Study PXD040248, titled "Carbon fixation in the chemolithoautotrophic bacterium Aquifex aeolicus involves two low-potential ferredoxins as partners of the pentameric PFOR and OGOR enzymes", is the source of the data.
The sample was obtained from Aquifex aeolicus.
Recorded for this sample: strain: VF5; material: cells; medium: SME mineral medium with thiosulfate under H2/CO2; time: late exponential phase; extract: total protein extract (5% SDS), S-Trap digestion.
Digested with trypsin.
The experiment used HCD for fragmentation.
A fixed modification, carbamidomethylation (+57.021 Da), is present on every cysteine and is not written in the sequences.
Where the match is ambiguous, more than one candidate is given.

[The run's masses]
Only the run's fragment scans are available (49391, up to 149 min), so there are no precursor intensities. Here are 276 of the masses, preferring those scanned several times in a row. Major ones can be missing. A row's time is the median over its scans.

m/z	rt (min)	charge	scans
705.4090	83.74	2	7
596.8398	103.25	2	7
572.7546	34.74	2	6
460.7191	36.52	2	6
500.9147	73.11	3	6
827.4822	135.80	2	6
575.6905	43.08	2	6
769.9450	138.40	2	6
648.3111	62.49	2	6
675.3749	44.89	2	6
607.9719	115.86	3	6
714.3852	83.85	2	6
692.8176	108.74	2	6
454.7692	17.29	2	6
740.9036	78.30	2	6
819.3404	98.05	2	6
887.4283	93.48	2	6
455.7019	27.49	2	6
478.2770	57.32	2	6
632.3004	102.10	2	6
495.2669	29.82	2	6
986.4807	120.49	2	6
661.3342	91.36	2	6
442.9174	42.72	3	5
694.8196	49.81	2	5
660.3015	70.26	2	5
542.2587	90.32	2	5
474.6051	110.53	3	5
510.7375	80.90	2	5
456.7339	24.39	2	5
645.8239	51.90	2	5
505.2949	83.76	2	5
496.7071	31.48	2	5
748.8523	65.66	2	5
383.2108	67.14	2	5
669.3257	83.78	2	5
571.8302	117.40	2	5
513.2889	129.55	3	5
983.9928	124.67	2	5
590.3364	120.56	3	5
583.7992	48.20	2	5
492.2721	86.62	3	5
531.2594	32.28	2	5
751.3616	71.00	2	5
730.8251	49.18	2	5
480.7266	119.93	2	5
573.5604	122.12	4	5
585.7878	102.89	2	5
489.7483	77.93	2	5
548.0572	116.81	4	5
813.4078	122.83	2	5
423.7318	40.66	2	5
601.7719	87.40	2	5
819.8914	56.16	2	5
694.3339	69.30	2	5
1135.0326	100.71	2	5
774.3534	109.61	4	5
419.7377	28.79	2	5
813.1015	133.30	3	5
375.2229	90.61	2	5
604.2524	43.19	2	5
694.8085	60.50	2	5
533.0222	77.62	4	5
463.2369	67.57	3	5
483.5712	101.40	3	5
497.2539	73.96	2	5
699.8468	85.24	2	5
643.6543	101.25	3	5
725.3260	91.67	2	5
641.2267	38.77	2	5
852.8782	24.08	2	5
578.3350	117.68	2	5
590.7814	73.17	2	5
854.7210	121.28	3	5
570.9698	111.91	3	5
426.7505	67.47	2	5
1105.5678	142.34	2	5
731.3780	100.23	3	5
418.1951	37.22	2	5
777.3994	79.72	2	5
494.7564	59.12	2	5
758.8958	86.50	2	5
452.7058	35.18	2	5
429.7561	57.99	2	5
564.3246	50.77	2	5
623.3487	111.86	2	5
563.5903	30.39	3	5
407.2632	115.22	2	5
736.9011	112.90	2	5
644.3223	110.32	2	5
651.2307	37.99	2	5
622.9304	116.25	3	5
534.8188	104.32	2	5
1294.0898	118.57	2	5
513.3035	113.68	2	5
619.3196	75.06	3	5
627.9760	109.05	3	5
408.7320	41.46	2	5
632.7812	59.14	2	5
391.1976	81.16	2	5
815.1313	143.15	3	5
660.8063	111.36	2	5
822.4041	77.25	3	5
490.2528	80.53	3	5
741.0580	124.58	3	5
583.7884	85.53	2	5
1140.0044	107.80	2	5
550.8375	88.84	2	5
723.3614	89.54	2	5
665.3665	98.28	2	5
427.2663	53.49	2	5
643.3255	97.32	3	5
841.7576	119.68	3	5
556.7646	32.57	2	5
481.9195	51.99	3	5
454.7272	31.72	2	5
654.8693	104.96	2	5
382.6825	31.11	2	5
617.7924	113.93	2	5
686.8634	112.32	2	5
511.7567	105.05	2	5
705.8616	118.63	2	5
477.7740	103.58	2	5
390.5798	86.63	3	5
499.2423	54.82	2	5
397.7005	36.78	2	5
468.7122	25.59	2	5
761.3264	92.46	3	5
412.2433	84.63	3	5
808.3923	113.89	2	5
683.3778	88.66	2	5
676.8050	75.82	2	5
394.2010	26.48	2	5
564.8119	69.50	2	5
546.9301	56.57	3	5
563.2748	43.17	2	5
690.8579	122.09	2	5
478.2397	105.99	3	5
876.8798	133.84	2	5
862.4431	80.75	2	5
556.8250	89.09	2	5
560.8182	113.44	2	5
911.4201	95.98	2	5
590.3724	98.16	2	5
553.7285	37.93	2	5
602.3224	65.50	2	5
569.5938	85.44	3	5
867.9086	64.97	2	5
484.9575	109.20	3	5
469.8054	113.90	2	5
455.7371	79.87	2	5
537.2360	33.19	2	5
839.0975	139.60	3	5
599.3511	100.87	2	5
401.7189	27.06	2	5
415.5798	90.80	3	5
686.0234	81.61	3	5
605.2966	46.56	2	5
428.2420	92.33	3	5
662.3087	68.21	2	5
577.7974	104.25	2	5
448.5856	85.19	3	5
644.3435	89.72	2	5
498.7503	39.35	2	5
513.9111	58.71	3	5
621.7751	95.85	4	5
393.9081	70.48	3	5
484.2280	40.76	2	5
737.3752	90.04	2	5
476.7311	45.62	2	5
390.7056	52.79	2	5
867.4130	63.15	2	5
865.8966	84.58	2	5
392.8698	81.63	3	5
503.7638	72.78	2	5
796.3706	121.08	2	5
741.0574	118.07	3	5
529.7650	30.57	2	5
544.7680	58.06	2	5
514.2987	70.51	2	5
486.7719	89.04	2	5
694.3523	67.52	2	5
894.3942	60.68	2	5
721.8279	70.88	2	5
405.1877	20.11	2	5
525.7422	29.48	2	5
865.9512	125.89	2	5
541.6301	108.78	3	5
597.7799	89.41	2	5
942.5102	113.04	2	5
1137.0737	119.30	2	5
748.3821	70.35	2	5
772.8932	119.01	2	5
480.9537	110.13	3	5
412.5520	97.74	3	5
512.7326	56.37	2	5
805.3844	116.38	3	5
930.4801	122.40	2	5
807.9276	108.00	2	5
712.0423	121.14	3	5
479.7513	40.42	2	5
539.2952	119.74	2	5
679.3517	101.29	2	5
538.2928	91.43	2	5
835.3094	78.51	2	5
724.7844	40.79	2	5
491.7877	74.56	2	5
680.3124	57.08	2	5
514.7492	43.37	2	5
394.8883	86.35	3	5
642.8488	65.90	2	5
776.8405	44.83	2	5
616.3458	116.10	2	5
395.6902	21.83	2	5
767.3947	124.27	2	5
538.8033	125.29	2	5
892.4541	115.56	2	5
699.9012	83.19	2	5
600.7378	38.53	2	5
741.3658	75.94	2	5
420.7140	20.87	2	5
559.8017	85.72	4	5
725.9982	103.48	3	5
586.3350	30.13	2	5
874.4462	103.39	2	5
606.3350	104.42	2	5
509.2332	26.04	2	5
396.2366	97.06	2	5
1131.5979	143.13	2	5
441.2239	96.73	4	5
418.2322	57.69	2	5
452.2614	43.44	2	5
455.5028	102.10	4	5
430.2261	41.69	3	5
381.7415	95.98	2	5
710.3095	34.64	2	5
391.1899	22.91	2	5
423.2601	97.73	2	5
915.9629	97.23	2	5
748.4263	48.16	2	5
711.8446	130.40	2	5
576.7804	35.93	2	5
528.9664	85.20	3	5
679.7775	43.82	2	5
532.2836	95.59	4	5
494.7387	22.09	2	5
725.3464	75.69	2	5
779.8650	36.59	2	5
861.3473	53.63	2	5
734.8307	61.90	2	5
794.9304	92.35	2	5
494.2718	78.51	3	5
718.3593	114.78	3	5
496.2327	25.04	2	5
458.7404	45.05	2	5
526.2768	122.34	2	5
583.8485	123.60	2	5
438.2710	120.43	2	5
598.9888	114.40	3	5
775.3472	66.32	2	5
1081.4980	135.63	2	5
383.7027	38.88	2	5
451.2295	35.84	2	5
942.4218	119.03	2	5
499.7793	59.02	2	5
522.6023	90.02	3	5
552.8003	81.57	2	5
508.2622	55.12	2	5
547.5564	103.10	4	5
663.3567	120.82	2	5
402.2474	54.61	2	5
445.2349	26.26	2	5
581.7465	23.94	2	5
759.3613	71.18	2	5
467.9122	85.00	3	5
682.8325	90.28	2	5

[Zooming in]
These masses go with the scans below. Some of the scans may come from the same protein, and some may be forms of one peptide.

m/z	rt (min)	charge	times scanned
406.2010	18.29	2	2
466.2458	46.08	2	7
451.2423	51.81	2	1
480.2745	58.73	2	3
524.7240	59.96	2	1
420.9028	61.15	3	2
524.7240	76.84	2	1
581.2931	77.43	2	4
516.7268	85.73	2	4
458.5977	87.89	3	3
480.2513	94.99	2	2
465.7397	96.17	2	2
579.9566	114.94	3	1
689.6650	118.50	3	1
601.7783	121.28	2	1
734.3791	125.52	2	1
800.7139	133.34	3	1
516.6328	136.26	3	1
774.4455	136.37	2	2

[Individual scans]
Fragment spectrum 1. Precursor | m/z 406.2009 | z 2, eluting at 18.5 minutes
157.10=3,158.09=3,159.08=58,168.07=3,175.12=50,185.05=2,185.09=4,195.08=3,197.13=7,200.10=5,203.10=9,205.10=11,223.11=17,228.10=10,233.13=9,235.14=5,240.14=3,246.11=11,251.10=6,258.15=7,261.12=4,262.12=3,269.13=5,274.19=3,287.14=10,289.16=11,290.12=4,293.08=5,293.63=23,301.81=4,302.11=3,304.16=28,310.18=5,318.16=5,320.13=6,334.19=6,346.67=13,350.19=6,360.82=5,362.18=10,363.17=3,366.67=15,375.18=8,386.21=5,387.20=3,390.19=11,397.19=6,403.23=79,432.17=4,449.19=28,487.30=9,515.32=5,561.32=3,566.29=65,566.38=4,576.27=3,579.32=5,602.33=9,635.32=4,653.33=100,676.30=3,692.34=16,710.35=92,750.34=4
Assignment: TGSYVER
Estimated probability: 99%
Ions assigned:
* 175.12 = y1
* 304.16 = y2
* 403.23 = y3
* 566.29 = y4
* 653.33 = y5
* 710.35 = y6
* 159.08 = b2
* 246.11 = b3
* 158.09 = y1-NH3
* 287.14 = y2-NH3
* 386.21 = y3-NH3
* 635.32 = y5-H2O
* 318.16 = y5-H2O^2
* 692.34 = y6-H2O
* 346.67 = y6-H2O^2
* 228.10 = b3-H2O
* 397.19 = prec-H2O^2
* 223.11 = int(SY-CO)
* 251.10 = int(SY)

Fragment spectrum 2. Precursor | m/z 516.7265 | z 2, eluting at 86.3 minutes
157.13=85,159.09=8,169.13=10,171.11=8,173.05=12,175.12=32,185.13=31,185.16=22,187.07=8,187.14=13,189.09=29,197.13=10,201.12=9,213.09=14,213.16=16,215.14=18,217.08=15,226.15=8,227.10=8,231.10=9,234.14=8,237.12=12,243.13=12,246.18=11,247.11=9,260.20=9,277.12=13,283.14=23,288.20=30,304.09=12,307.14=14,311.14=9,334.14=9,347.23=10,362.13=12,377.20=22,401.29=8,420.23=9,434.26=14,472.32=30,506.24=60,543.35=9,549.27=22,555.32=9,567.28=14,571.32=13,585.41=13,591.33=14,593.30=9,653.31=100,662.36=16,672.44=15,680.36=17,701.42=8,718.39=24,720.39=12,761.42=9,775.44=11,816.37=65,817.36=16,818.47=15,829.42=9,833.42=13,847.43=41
Assignment: DTYFEMAR
Estimated probability: 99%
Ions assigned:
* 175.12 = y1
* 377.20 = y3
* 506.24 = y4
* 653.31 = y5
* 816.37 = y6
* 217.08 = b2
* 362.13 = b3-H2O
* 189.09 = a2

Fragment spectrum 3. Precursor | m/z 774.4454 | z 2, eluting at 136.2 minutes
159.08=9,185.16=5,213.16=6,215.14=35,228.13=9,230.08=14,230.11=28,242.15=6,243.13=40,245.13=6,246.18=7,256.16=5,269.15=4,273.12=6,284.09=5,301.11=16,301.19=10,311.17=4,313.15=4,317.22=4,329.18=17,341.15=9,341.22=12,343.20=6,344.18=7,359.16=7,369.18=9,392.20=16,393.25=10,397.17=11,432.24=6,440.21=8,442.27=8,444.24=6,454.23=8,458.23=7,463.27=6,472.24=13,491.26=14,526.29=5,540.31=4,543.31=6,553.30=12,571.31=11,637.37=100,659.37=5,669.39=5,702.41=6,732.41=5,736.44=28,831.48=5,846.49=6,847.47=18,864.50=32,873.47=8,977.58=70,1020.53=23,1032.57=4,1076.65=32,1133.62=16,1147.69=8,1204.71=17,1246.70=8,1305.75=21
Assignment: LETGAVIQVPFFVK
Estimated probability: 99%
Ions assigned:
* 246.18 = y2
* 393.25 = y3
* 540.31 = y4
* 637.37 = y5
* 736.44 = y6
* 864.50 = y7
* 977.58 = y8
* 1076.65 = y9
* 1147.69 = y10
* 1204.71 = y11
* 1305.75 = y12
* 243.13 = b2
* 344.18 = b3
* 472.24 = b5
* 571.31 = b6
* 847.47 = y7-NH3
* 454.23 = b5-H2O
* 553.30 = b6-H2O
* 215.14 = a2
* 444.24 = a5
* 543.31 = a6
* 159.08 = int(TG)
* 185.16 = int(VI-CO)
* 213.16 = int(VI)
* 228.13 = int(QV)
* 230.11 = int(TGA)
* 242.15 = int(IQ)
* 245.13 = int(PF)
* 329.18 = int(TGAV)
* 341.22 = int(VIQ)
* 359.16 = int(ETGA)
* 392.20 = int(PFF)
* 491.26 = int(VPFF)

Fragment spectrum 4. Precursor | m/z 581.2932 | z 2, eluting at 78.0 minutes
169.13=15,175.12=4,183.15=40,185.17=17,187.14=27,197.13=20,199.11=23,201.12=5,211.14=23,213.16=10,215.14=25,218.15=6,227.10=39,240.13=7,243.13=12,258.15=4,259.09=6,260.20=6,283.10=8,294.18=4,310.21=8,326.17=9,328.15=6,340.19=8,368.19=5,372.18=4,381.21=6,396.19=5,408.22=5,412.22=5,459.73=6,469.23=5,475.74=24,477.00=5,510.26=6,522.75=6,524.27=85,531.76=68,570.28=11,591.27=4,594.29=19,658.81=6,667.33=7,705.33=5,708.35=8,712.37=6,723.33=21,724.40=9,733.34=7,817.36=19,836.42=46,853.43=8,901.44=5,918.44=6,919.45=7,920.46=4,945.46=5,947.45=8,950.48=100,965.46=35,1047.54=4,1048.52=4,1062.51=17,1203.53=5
Assignment: VPELEGENFK
Estimated probability: 99%
Ions assigned:
* 294.18 = y2
* 408.22 = y3
* 594.29 = y5
* 723.33 = y6
* 836.42 = y7
* 965.46 = y8
* 1062.51 = y9
* 531.76 = y9^2
* 197.13 = b2
* 326.17 = b3
* 947.45 = y8-H2O
* 522.75 = y9-H2O^2
* 169.13 = a2
* 340.19 = int(PEL)
* 372.18 = int(ELE)
* 469.23 = int(PELE)

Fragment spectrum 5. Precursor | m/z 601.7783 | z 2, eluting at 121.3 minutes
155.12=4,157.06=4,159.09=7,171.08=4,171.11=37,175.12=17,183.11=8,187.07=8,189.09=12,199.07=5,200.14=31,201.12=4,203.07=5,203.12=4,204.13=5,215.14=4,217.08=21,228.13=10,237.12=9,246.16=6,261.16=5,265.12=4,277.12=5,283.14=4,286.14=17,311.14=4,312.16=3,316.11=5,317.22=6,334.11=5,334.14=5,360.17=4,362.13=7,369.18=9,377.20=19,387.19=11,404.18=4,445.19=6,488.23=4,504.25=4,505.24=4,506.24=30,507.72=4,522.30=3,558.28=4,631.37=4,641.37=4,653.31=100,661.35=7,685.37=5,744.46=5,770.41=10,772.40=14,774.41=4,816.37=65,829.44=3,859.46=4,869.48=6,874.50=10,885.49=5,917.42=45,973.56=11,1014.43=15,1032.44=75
Relative to scan 2, the neutral mass is about 170.10 Da heavier. Shared peaks include that scan's y1, y3, y4, y5 and y6. Moved by the same mass: scan 2's b2 to 387.19 (b4 here).
Assignment: GLDTYFEMAR
Estimated probability: 99%
Ions assigned:
* 175.12 = y1
* 246.16 = y2
* 377.20 = y3
* 506.24 = y4
* 653.31 = y5
* 816.37 = y6
* 917.42 = y7
* 1032.44 = y8
* 171.11 = b2
* 286.14 = b3
* 387.19 = b4
* 360.17 = y3-NH3
* 488.23 = y4-H2O
* 1014.43 = y8-H2O
* 507.72 = y8-H2O^2
* 369.18 = b4-H2O
* 189.09 = int(DT-CO)
* 199.07 = int(DT-H2O)
* 217.08 = int(DT)
* 237.12 = int(TY-CO)
* 265.12 = int(TY)
* 277.12 = int(FE)
* 283.14 = int(YF-CO)
* 311.14 = int(YF)
Likely interfering peptide: ADELSYLSFR [z=2] - b2 187.07, b3 316.11, y4 522.30, y5 685.37, y6 772.40, y7 885.49

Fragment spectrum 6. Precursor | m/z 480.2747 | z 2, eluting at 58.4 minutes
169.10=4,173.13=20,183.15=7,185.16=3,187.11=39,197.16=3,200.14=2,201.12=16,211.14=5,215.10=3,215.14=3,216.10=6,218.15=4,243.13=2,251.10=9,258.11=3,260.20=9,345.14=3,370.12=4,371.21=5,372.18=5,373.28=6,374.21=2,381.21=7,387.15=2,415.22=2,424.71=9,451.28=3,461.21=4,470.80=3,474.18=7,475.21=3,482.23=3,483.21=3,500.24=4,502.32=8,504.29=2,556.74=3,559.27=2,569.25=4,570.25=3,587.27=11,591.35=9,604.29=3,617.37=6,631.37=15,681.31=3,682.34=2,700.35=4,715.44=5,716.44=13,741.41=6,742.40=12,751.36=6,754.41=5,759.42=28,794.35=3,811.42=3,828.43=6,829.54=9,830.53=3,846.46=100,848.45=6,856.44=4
Assignment: ISQEELIK
Estimated probability: 99%
Ions assigned:
* 260.20 = y2
* 373.28 = y3
* 502.32 = y4
* 631.37 = y5
* 759.42 = y6
* 846.46 = y7
* 201.12 = b2
* 587.27 = b5
* 700.35 = b6
* 741.41 = y6-H2O
* 742.40 = y6-NH3
* 371.21 = y6-H2O^2
* 415.22 = y7-NH3^2
* 569.25 = b5-H2O
* 570.25 = b5-NH3
* 682.34 = b6-H2O
* 173.13 = a2
* 559.27 = a5
* 215.14 = int(EL-CO)
* 216.10 = int(SQ)
* 243.13 = int(EL)
* 258.11 = int(QE)
* 345.14 = int(SQE)
* 372.18 = int(EEL)
* 387.15 = int(QEE)
* 474.18 = int(SQEE)
* 500.24 = int(QEEL)

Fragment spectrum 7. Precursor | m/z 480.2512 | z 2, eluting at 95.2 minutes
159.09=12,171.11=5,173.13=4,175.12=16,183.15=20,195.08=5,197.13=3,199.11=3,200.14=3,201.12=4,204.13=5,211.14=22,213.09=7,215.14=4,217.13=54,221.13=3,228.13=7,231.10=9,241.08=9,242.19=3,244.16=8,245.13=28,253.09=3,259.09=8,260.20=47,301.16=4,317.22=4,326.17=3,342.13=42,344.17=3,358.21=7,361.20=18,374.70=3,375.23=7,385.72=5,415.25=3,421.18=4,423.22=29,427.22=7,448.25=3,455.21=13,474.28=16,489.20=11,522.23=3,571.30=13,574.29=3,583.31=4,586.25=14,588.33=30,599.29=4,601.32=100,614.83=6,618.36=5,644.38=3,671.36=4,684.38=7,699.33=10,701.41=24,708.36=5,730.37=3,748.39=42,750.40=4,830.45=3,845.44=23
Assignment: EELNLWR
Estimated probability: 99%
Ions assigned:
* 175.12 = y1
* 361.20 = y2
* 474.28 = y3
* 588.33 = y4
* 701.41 = y5
* 830.45 = y6
* 259.09 = b2
* 344.17 = y2-NH3
* 571.30 = y4-NH3
* 684.38 = y5-NH3
* 241.08 = b2-H2O
* 231.10 = a2
* 159.09 = immonium W

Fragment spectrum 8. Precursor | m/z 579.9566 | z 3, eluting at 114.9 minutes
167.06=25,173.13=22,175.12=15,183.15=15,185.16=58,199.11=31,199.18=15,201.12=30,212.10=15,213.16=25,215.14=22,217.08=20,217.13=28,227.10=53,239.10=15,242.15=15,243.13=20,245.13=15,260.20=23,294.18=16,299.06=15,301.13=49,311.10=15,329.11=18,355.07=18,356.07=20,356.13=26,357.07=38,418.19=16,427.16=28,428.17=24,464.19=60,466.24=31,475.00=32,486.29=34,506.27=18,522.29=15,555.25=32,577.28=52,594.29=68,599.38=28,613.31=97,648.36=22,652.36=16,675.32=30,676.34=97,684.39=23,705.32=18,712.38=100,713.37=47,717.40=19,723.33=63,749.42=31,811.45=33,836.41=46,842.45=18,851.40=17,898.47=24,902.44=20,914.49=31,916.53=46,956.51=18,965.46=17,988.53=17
Compared with scan 4, the neutral mass is about 576.28 Da heavier. Recurring here: that scan's y2, y5, y6, y7 and y8. Shifted by that mass: scan 4's b3 to 902.44 (b7 here).
Assignment: YHYLVPELEGENFK
Estimated probability: 99%
Ions assigned:
* 294.18 = y2
* 594.29 = y5
* 723.33 = y6
* 836.41 = y7
* 965.46 = y8
* 301.13 = b2
* 464.19 = b3
* 577.28 = b4
* 676.34 = b5
* 902.44 = b7
* 705.32 = y6-H2O

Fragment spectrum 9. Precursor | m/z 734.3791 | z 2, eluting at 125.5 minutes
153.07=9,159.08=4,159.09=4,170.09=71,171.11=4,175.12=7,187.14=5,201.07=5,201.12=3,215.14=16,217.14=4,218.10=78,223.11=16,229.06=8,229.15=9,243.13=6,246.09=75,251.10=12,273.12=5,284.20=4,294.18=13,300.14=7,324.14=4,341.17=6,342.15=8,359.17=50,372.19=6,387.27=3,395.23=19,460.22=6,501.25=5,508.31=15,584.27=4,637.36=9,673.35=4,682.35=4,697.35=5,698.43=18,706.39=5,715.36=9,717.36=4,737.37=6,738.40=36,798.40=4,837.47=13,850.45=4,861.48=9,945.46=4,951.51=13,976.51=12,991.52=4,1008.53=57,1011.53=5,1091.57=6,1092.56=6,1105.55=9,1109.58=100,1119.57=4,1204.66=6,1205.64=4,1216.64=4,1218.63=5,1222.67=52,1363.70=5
Assignment: NMLTGNVTELTFK
Estimated probability: 99%
Ions assigned:
* 294.18 = y2
* 395.23 = y3
* 508.31 = y4
* 637.36 = y5
* 738.40 = y6
* 837.47 = y7
* 951.51 = y8
* 1008.53 = y9
* 1109.58 = y10
* 1222.67 = y11
* 246.09 = b2
* 359.17 = b3
* 460.22 = b4
* 991.52 = y9-NH3
* 1091.57 = y10-H2O
* 1092.56 = y10-NH3
* 1204.66 = y11-H2O
* 1205.64 = y11-NH3
* 229.06 = b2-NH3
* 341.17 = b3-H2O
* 342.15 = b3-NH3
* 218.10 = a2
* 159.08 = int(TG)
* 187.14 = int(LT-CO)
* 201.12 = int(VT)
* 215.14 = int(LT)
* 243.13 = int(EL)
* 273.12 = int(TGN)
* 372.19 = int(TGNV)

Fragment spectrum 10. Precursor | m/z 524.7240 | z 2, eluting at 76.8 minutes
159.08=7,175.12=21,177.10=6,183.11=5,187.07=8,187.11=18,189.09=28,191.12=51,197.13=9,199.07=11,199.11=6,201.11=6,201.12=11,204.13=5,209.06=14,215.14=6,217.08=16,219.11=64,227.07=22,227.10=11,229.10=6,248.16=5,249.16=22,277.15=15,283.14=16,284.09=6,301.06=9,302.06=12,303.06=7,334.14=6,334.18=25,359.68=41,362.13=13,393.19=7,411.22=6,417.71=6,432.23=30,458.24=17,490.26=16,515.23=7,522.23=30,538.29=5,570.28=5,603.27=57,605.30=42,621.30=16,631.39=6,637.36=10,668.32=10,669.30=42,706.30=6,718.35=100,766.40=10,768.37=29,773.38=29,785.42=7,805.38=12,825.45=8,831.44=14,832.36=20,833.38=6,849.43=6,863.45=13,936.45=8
Compared with scan 2, the neutral mass is about 16.00 Da heavier. Shared peaks include that scan's b2 and y1. Moved by the same mass: scan 2's y3 to 393.19, y4 to 522.23, y5 to 669.30, y6 to 832.36.
Assignment: DTYFEM(+15.99)AR
Estimated probability: 99%
Ions assigned:
* 175.12 = y1
* 393.19 = y3
* 522.23 = y4
* 669.30 = y5
* 832.36 = y6
* 217.08 = b2
* 458.24 = y4-CH4SO
* 605.30 = y5-CH4SO
* 768.37 = y6-CH4SO
* 199.07 = b2-H2O
* 362.13 = b3-H2O
* 189.09 = a2

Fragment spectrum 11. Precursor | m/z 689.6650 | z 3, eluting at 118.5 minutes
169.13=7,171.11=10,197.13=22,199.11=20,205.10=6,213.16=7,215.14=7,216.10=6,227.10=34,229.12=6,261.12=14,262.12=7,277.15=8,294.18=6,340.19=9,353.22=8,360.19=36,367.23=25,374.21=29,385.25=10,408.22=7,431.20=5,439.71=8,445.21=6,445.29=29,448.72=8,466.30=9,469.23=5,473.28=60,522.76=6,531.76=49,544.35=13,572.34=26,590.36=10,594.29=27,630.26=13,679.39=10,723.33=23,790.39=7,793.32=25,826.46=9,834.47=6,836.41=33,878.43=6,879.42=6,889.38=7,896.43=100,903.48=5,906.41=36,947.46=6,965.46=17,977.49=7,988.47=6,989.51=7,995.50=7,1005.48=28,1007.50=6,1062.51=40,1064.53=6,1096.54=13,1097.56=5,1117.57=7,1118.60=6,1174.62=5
Compared with scan 8, this peptide measures about 329.13 Da heavier. Recurring here: scan 8's y2, y5, y6, y7 and y8. Moved by the same mass: that scan's b2 to 630.26 (b5 here), b3 to 793.32 (b6 here), b4 to 906.41 (b7 here), b5 to 1005.48 (b8 here).
Assignment: NTNYHYLVPELEGENFK
Estimated probability: 99%
Ions assigned:
* 294.18 = y2
* 408.22 = y3
* 594.29 = y5
* 723.33 = y6
* 836.41 = y7
* 965.46 = y8
* 1062.51 = y9
* 531.76 = y9^2
* 216.10 = b2
* 630.26 = b5
* 793.32 = b6
* 906.41 = b7
* 1005.48 = b8
* 277.15 = y2-NH3
* 947.46 = y8-H2O
* 889.38 = b7-NH3
* 977.49 = a8
* 340.19 = int(PEL)
* 473.28 = int(YLVP)

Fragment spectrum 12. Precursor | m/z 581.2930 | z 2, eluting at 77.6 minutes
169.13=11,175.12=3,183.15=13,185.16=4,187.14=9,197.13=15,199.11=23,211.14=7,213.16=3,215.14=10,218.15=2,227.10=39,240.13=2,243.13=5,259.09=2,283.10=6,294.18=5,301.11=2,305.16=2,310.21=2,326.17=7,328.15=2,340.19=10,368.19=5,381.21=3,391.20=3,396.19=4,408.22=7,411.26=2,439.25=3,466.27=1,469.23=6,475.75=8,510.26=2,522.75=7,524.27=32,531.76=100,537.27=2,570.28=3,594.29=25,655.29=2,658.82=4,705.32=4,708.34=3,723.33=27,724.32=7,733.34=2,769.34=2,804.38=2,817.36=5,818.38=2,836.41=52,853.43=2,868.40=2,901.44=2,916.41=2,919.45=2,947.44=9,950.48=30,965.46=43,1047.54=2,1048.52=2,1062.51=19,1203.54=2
The same precursor as scan 4 and at about the same time. Recurring here: scan 4's y2, y3, y5, y6, y7, y8, y9 and y9^2.
Assignment: VPELEGENFK
Estimated probability: 99%
Ions assigned:
* 294.18 = y2
* 408.22 = y3
* 537.27 = y4
* 594.29 = y5
* 723.33 = y6
* 836.41 = y7
* 965.46 = y8
* 1062.51 = y9
* 531.76 = y9^2
* 197.13 = b2
* 326.17 = b3
* 439.25 = b4
* 868.40 = b8
* 391.20 = y3-NH3
* 705.32 = y6-H2O
* 947.44 = y8-H2O
* 522.75 = y9-H2O^2
* 169.13 = a2
* 411.26 = a4
* 199.11 = int(PE-CO)
* 215.14 = int(EL-CO)
* 227.10 = int(PE)
* 243.13 = int(EL)
* 283.10 = int(GEN-H2O)
* 301.11 = int(GEN)
* 340.19 = int(PEL)
* 469.23 = int(PELE)
* 655.29 = int(PELEGE)

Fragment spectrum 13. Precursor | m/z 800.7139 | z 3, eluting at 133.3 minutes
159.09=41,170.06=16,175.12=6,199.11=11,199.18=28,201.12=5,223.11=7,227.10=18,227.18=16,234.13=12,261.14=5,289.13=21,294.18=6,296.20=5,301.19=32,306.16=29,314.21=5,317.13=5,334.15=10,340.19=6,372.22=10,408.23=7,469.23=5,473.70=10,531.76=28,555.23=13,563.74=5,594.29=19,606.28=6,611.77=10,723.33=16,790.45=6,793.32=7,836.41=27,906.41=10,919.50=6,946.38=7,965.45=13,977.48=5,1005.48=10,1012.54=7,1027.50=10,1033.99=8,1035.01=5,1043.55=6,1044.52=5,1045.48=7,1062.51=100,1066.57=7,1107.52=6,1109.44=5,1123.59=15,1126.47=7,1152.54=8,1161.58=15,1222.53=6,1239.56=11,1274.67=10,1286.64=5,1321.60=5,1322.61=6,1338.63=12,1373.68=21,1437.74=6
Compared with scan 11, this peptide measures about 333.15 Da heavier. The peaks in common include that scan's y2, y3, y5, y6, y7, y8, y9 and y9^2. Moved by the same mass: that scan's b6 to 1126.47 (b8 here), b7 to 1239.56 (b9 here), b8 to 1338.63 (b10 here).
Assignment: WFNTNYHYLVPELEGENFK
Estimated probability: 99%
Ions assigned:
* 294.18 = y2
* 408.23 = y3
* 594.29 = y5
* 723.33 = y6
* 836.41 = y7
* 965.45 = y8
* 1062.51 = y9
* 531.76 = y9^2
* 1161.58 = y10
* 1274.67 = y11
* 1437.74 = y12
* 1033.99 = y17^2
* 1107.52 = y18^2
* 334.15 = b2
* 1126.47 = b8
* 563.74 = b8^2
* 1239.56 = b9
* 1338.63 = b10
* 289.13 = y5-NH3^2
* 1045.48 = y9-NH3
* 946.38 = b7-NH3
* 473.70 = b7-NH3^2
* 1109.44 = b8-NH3
* 555.23 = b8-NH3^2
* 1222.53 = b9-NH3
* 611.77 = b9-NH3^2
* 1321.60 = b10-NH3
* 306.16 = a2
* 199.11 = int(PE-CO)
* 227.10 = int(PE)
* 340.19 = int(PEL)
* 469.23 = int(PELE)
* 159.09 = immonium W
* 1322.61 = b10-NH3 M+1

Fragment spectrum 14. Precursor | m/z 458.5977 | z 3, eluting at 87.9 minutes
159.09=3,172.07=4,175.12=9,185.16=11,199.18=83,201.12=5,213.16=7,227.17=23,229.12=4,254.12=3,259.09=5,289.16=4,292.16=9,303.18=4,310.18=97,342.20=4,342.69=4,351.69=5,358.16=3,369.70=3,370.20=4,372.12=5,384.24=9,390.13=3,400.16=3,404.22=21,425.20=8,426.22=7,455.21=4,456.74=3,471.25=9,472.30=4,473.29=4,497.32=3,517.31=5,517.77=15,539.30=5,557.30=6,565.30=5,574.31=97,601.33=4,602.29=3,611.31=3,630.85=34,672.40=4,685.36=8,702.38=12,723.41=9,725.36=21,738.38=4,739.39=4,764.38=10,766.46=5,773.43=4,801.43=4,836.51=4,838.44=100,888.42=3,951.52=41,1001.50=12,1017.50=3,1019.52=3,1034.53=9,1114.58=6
Assignment: LLINRPLEDYK
Estimated probability: 99%
Ions assigned:
* 310.18 = y2
* 425.20 = y3
* 764.38 = y6
* 1034.53 = y8
* 517.77 = y8^2
* 574.31 = y9^2
* 630.85 = y10^2
* 227.17 = b2
* 292.16 = y2-H2O
* 1017.50 = y8-NH3
* 565.30 = y9-H2O^2
* 199.18 = a2
* 358.16 = int(LED)
* 384.24 = int(INR)
* 455.21 = int(PLED)
* 497.32 = int(LINR)
Likely interfering peptide: IVEEMAQGLTQR [z=3] - y1 175.12, b2 213.16, y2 303.18, b3 342.20, y3 404.22, b4 471.25, y4 517.31, y7 773.43

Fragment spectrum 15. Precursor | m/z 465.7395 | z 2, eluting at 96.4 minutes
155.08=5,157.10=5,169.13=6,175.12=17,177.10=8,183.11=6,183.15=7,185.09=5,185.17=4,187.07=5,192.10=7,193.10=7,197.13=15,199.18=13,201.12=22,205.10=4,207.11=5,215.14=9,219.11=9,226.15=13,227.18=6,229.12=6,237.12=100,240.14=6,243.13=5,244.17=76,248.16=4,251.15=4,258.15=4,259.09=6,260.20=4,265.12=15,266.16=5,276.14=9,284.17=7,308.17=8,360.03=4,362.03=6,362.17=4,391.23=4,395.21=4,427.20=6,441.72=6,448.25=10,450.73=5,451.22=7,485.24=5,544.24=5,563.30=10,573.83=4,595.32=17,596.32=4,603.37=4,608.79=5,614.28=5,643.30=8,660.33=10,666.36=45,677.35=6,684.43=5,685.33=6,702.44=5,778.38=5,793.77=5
Assignment: TYAFGFPK
Estimated probability: 99%
Ions assigned:
* 244.17 = y2
* 391.23 = y3
* 448.25 = y4
* 595.32 = y5
* 666.36 = y6
* 265.12 = b2
* 226.15 = y2-H2O
* 237.12 = a2
* 177.10 = int(FG-CO)
* 205.10 = int(FG)
* 219.11 = int(AF)
* 276.14 = int(AFG)

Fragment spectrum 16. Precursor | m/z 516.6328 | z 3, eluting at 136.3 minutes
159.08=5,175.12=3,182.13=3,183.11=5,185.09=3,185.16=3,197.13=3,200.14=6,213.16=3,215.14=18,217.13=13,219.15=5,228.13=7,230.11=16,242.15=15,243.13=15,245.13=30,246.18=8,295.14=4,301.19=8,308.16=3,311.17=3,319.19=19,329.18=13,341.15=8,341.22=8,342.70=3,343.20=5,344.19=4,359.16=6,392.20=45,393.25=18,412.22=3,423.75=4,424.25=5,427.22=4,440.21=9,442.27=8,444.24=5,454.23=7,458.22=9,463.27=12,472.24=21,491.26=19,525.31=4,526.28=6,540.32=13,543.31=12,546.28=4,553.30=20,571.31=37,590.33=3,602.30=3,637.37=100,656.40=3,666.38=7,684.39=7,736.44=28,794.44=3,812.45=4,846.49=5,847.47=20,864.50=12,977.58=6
Same neutral mass as scan 3, in a different charge state and at about the same time. Shared peaks include scan 3's b6, y2, y3, y4, y5, y6, y7 and y8.
Assignment: LETGAVIQVPFFVK
Estimated probability: 99%
Ions assigned:
* 246.18 = y2
* 393.25 = y3
* 197.13 = y3^2
* 540.32 = y4
* 637.37 = y5
* 319.19 = y5^2
* 736.44 = y6
* 864.50 = y7
* 977.58 = y8
* 243.13 = b2
* 472.24 = b5
* 571.31 = b6
* 684.39 = b7
* 812.45 = b8
* 847.47 = y7-NH3
* 454.23 = b5-H2O
* 553.30 = b6-H2O
* 666.38 = b7-H2O
* 794.44 = b8-H2O
* 215.14 = a2
* 444.24 = a5
* 543.31 = a6
* 656.40 = a7
* 159.08 = int(TG)
* 185.16 = int(VI-CO)
* 200.14 = int(QV-CO)
* 213.16 = int(VI)
* 217.13 = int(PF-CO)
* 228.13 = int(QV)
* 230.11 = int(TGA)
* 242.15 = int(IQ)
* 245.13 = int(PF)
* 295.14 = int(FF)
* 329.18 = int(TGAV)
* 341.22 = int(VIQ)
* 359.16 = int(ETGA)
* 392.20 = int(PFF)
* 491.26 = int(VPFF)

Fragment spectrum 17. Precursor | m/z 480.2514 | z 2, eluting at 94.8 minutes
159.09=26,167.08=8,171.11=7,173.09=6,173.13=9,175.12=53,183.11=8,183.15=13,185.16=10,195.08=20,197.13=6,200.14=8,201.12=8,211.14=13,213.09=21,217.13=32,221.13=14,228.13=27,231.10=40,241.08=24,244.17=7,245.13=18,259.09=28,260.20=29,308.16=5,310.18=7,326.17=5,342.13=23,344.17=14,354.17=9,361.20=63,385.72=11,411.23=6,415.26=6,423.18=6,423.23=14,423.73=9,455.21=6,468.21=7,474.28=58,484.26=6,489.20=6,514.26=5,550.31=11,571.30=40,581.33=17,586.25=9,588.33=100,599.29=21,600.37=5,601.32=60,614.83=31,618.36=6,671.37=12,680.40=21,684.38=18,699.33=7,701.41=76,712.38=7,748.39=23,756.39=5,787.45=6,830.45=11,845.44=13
The same precursor as scan 7 and at about the same time. Shared peaks include scan 7's b2, y1, y2, y3, y4, y5 and y6.
Assignment: EELNLWR
Estimated probability: 99%
Ions assigned:
* 175.12 = y1
* 361.20 = y2
* 474.28 = y3
* 588.33 = y4
* 701.41 = y5
* 830.45 = y6
* 259.09 = b2
* 344.17 = y2-NH3
* 571.30 = y4-NH3
* 684.38 = y5-NH3
* 241.08 = b2-H2O
* 354.17 = b3-H2O
* 468.21 = b4-H2O
* 231.10 = a2
* 200.14 = int(LN-CO)
* 228.13 = int(LN)
* 159.09 = immonium W

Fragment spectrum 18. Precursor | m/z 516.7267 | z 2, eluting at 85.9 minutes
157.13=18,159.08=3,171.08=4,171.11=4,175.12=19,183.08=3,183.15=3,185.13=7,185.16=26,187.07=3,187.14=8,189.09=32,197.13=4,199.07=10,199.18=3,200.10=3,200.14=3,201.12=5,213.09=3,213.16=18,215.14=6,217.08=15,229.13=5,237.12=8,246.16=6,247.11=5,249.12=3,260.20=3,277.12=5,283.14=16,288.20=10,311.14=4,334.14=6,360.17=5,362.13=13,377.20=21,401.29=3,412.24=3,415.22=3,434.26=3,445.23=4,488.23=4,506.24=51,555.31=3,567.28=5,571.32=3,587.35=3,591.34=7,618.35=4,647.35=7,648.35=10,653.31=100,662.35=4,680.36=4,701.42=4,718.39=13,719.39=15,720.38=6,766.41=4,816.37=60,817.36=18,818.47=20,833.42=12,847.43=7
Same precursor as scan 2 and at about the same time. Shared peaks include that scan's b2, y1, y3, y4, y5 and y6.
Assignment: DTYFEMAR
Estimated probability: 99%
Ions assigned:
* 175.12 = y1
* 246.16 = y2
* 377.20 = y3
* 506.24 = y4
* 653.31 = y5
* 816.37 = y6
* 217.08 = b2
* 229.13 = y2-NH3
* 360.17 = y3-NH3
* 488.23 = y4-H2O
* 199.07 = b2-H2O
* 362.13 = b3-H2O
* 189.09 = a2
* 249.12 = int(FE-CO)
* 277.12 = int(FE)
* 283.14 = int(YF-CO)
* 311.14 = int(YF)

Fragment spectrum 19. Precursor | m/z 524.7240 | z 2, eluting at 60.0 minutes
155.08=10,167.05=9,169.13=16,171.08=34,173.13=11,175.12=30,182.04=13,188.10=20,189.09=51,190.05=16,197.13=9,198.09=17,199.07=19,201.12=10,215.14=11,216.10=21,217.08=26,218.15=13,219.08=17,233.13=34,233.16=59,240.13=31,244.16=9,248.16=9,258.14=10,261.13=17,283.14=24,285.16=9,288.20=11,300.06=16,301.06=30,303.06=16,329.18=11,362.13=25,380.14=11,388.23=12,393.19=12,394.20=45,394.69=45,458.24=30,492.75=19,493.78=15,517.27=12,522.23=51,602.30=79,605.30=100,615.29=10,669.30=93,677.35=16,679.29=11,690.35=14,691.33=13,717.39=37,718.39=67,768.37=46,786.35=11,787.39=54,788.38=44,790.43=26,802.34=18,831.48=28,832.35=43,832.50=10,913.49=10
The same precursor as scan 10, but 17 min earlier. Recurring here: that scan's b2, y1, y3, y4 and y5.
Assignment: DTYFEM(+15.99)AR
Estimated probability: 99%
Ions assigned:
* 175.12 = y1
* 393.19 = y3
* 522.23 = y4
* 669.30 = y5
* 217.08 = b2
* 380.14 = b3
* 458.24 = y4-CH4SO
* 605.30 = y5-CH4SO
* 768.37 = y6-CH4SO
* 199.07 = b2-H2O
* 362.13 = b3-H2O
* 189.09 = a2

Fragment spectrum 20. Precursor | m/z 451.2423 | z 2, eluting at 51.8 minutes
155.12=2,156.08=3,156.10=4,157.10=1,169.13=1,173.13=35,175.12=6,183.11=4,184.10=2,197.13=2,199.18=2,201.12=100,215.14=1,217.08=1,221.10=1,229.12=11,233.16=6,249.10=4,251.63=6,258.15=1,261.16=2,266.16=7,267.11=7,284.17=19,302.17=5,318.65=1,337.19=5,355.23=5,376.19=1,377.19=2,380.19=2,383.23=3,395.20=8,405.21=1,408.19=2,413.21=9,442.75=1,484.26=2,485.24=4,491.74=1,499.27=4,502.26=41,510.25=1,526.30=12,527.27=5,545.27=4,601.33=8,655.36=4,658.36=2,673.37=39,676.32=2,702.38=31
Assignment: DIFIEHK
Estimated probability: 95%
Ions assigned:
* 284.17 = y2
* 413.21 = y3
* 526.30 = y4
* 673.37 = y5
* 337.19 = y5^2
* 229.12 = b2
* 376.19 = b3
* 266.16 = y2-H2O
* 395.20 = y3-H2O
* 655.36 = y5-H2O
* 201.12 = a2
* 233.16 = int(IF-CO)
* 249.10 = int(EH-H2O)
* 261.16 = int(IF)
* 267.11 = int(EH)
* 380.19 = int(IEH)

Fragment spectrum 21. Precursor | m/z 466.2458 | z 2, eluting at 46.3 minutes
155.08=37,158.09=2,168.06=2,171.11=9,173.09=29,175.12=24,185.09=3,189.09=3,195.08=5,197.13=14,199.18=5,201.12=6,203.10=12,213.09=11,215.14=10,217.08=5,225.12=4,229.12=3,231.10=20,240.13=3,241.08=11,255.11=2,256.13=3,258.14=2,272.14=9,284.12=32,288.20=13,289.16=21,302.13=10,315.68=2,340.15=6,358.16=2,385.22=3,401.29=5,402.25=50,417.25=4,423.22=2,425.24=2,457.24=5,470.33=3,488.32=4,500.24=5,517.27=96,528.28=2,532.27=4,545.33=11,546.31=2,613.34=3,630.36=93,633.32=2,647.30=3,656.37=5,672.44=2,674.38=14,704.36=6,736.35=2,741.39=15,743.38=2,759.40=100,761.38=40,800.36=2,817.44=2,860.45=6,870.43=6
Assignment: ATEIDINR
Estimated probability: 99%
Ions assigned:
* 175.12 = y1
* 289.16 = y2
* 402.25 = y3
* 517.27 = y4
* 630.36 = y5
* 315.68 = y5^2
* 759.40 = y6
* 860.45 = y7
* 173.09 = b2
* 302.13 = b3
* 158.09 = y1-NH3
* 272.14 = y2-NH3
* 385.22 = y3-NH3
* 500.24 = y4-NH3
* 741.39 = y6-H2O
* 155.08 = b2-H2O
* 284.12 = b3-H2O
* 457.24 = prec-H2O^2
* 201.12 = int(ID-CO)
* 203.10 = int(TE-CO)
* 213.09 = int(TE-H2O)
* 229.12 = int(ID)
* 231.10 = int(TE)
* 340.15 = int(EID-H2O)
* 358.16 = int(EID)

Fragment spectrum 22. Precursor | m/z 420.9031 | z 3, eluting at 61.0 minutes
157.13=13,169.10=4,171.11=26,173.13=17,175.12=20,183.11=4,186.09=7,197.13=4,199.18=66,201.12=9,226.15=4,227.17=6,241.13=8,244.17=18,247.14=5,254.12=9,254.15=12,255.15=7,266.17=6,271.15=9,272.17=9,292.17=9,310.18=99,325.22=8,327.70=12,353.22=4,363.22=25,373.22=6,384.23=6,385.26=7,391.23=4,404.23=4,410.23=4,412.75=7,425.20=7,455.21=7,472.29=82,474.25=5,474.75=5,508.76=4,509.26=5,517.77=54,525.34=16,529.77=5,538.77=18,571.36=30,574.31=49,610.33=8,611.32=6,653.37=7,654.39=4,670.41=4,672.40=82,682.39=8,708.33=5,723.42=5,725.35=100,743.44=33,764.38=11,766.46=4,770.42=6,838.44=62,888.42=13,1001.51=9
Compared with scan 14, the neutral mass is about 113.08 Da lighter. The peaks in common include scan 14's b2, y2, y3, y6, y8^2 and y9^2.
Assignment: LINRPLEDYK
Estimated probability: 98%
Ions assigned:
* 310.18 = y2
* 425.20 = y3
* 764.38 = y6
* 517.77 = y8^2
* 574.31 = y9^2
* 227.17 = b2
* 292.17 = y2-H2O
* 508.76 = y8-H2O^2
* 509.26 = y8-NH3^2
* 199.18 = a2
* 384.23 = int(INR)
* 455.21 = int(PLED)

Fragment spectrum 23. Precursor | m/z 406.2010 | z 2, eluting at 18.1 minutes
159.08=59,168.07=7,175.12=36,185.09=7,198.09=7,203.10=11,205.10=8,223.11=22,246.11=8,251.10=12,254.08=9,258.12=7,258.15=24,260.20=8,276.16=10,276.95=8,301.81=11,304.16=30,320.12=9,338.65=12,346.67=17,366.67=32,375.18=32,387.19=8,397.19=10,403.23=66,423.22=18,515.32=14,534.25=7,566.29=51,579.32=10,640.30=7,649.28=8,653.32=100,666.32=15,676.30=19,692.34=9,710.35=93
Same precursor as scan 1 and at about the same time. The peaks in common include that scan's b2, b3, y1, y2, y3, y4, y5 and y6.
Assignment: TGSYVER
Estimated probability: 99%
Ions assigned:
* 175.12 = y1
* 304.16 = y2
* 403.23 = y3
* 566.29 = y4
* 653.32 = y5
* 710.35 = y6
* 159.08 = b2
* 246.11 = b3
* 692.34 = y6-H2O
* 346.67 = y6-H2O^2
* 397.19 = prec-H2O^2
* 223.11 = int(SY-CO)
* 251.10 = int(SY)

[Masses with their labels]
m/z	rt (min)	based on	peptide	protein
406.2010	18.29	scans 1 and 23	TGSYVER	efp
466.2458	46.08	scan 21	ATEIDINR	efp
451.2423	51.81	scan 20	DIFIEHK	efp
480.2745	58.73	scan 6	ISQEELIK	metE
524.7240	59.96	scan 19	DTYFEM(+15.99)AR	metE
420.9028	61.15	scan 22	LINRPLEDYK	metE
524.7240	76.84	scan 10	DTYFEM(+15.99)AR	metE
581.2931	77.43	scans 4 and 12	VPELEGENFK	metE
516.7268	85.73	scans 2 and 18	DTYFEMAR	metE
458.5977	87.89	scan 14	LLINRPLEDYK	metE
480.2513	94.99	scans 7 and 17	EELNLWR	metE
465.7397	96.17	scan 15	TYAFGFPK	metE
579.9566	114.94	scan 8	YHYLVPELEGENFK	metE
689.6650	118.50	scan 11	NTNYHYLVPELEGENFK	metE
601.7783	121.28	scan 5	GLDTYFEMAR	metE
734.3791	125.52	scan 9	NMLTGNVTELTFK	efp
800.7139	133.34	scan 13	WFNTNYHYLVPELEGENFK	metE
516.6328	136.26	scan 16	LETGAVIQVPFFVK	efp
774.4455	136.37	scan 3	LETGAVIQVPFFVK	efp

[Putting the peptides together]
- Scans 1, 3, 9, 16, 20, 21 and 23: 5 peptides of Elongation factor P (efp, O67376). These scans cover residues 2-9, 13-19, 46-58, 157-170 and 181-187 of its 192 residues.
- Scans 2, 4, 5, 6, 7, 8, 10, 11, 12, 13, 14, 15, 17, 18, 19 and 22: 11 peptides of 5-methyltetrahydropteroyltriglutamate--homocysteine methyltransferase (metE, O67606). These scans cover residues 4-11, 30-37, 40-46, 87-96 and 106-135 of its 761 residues.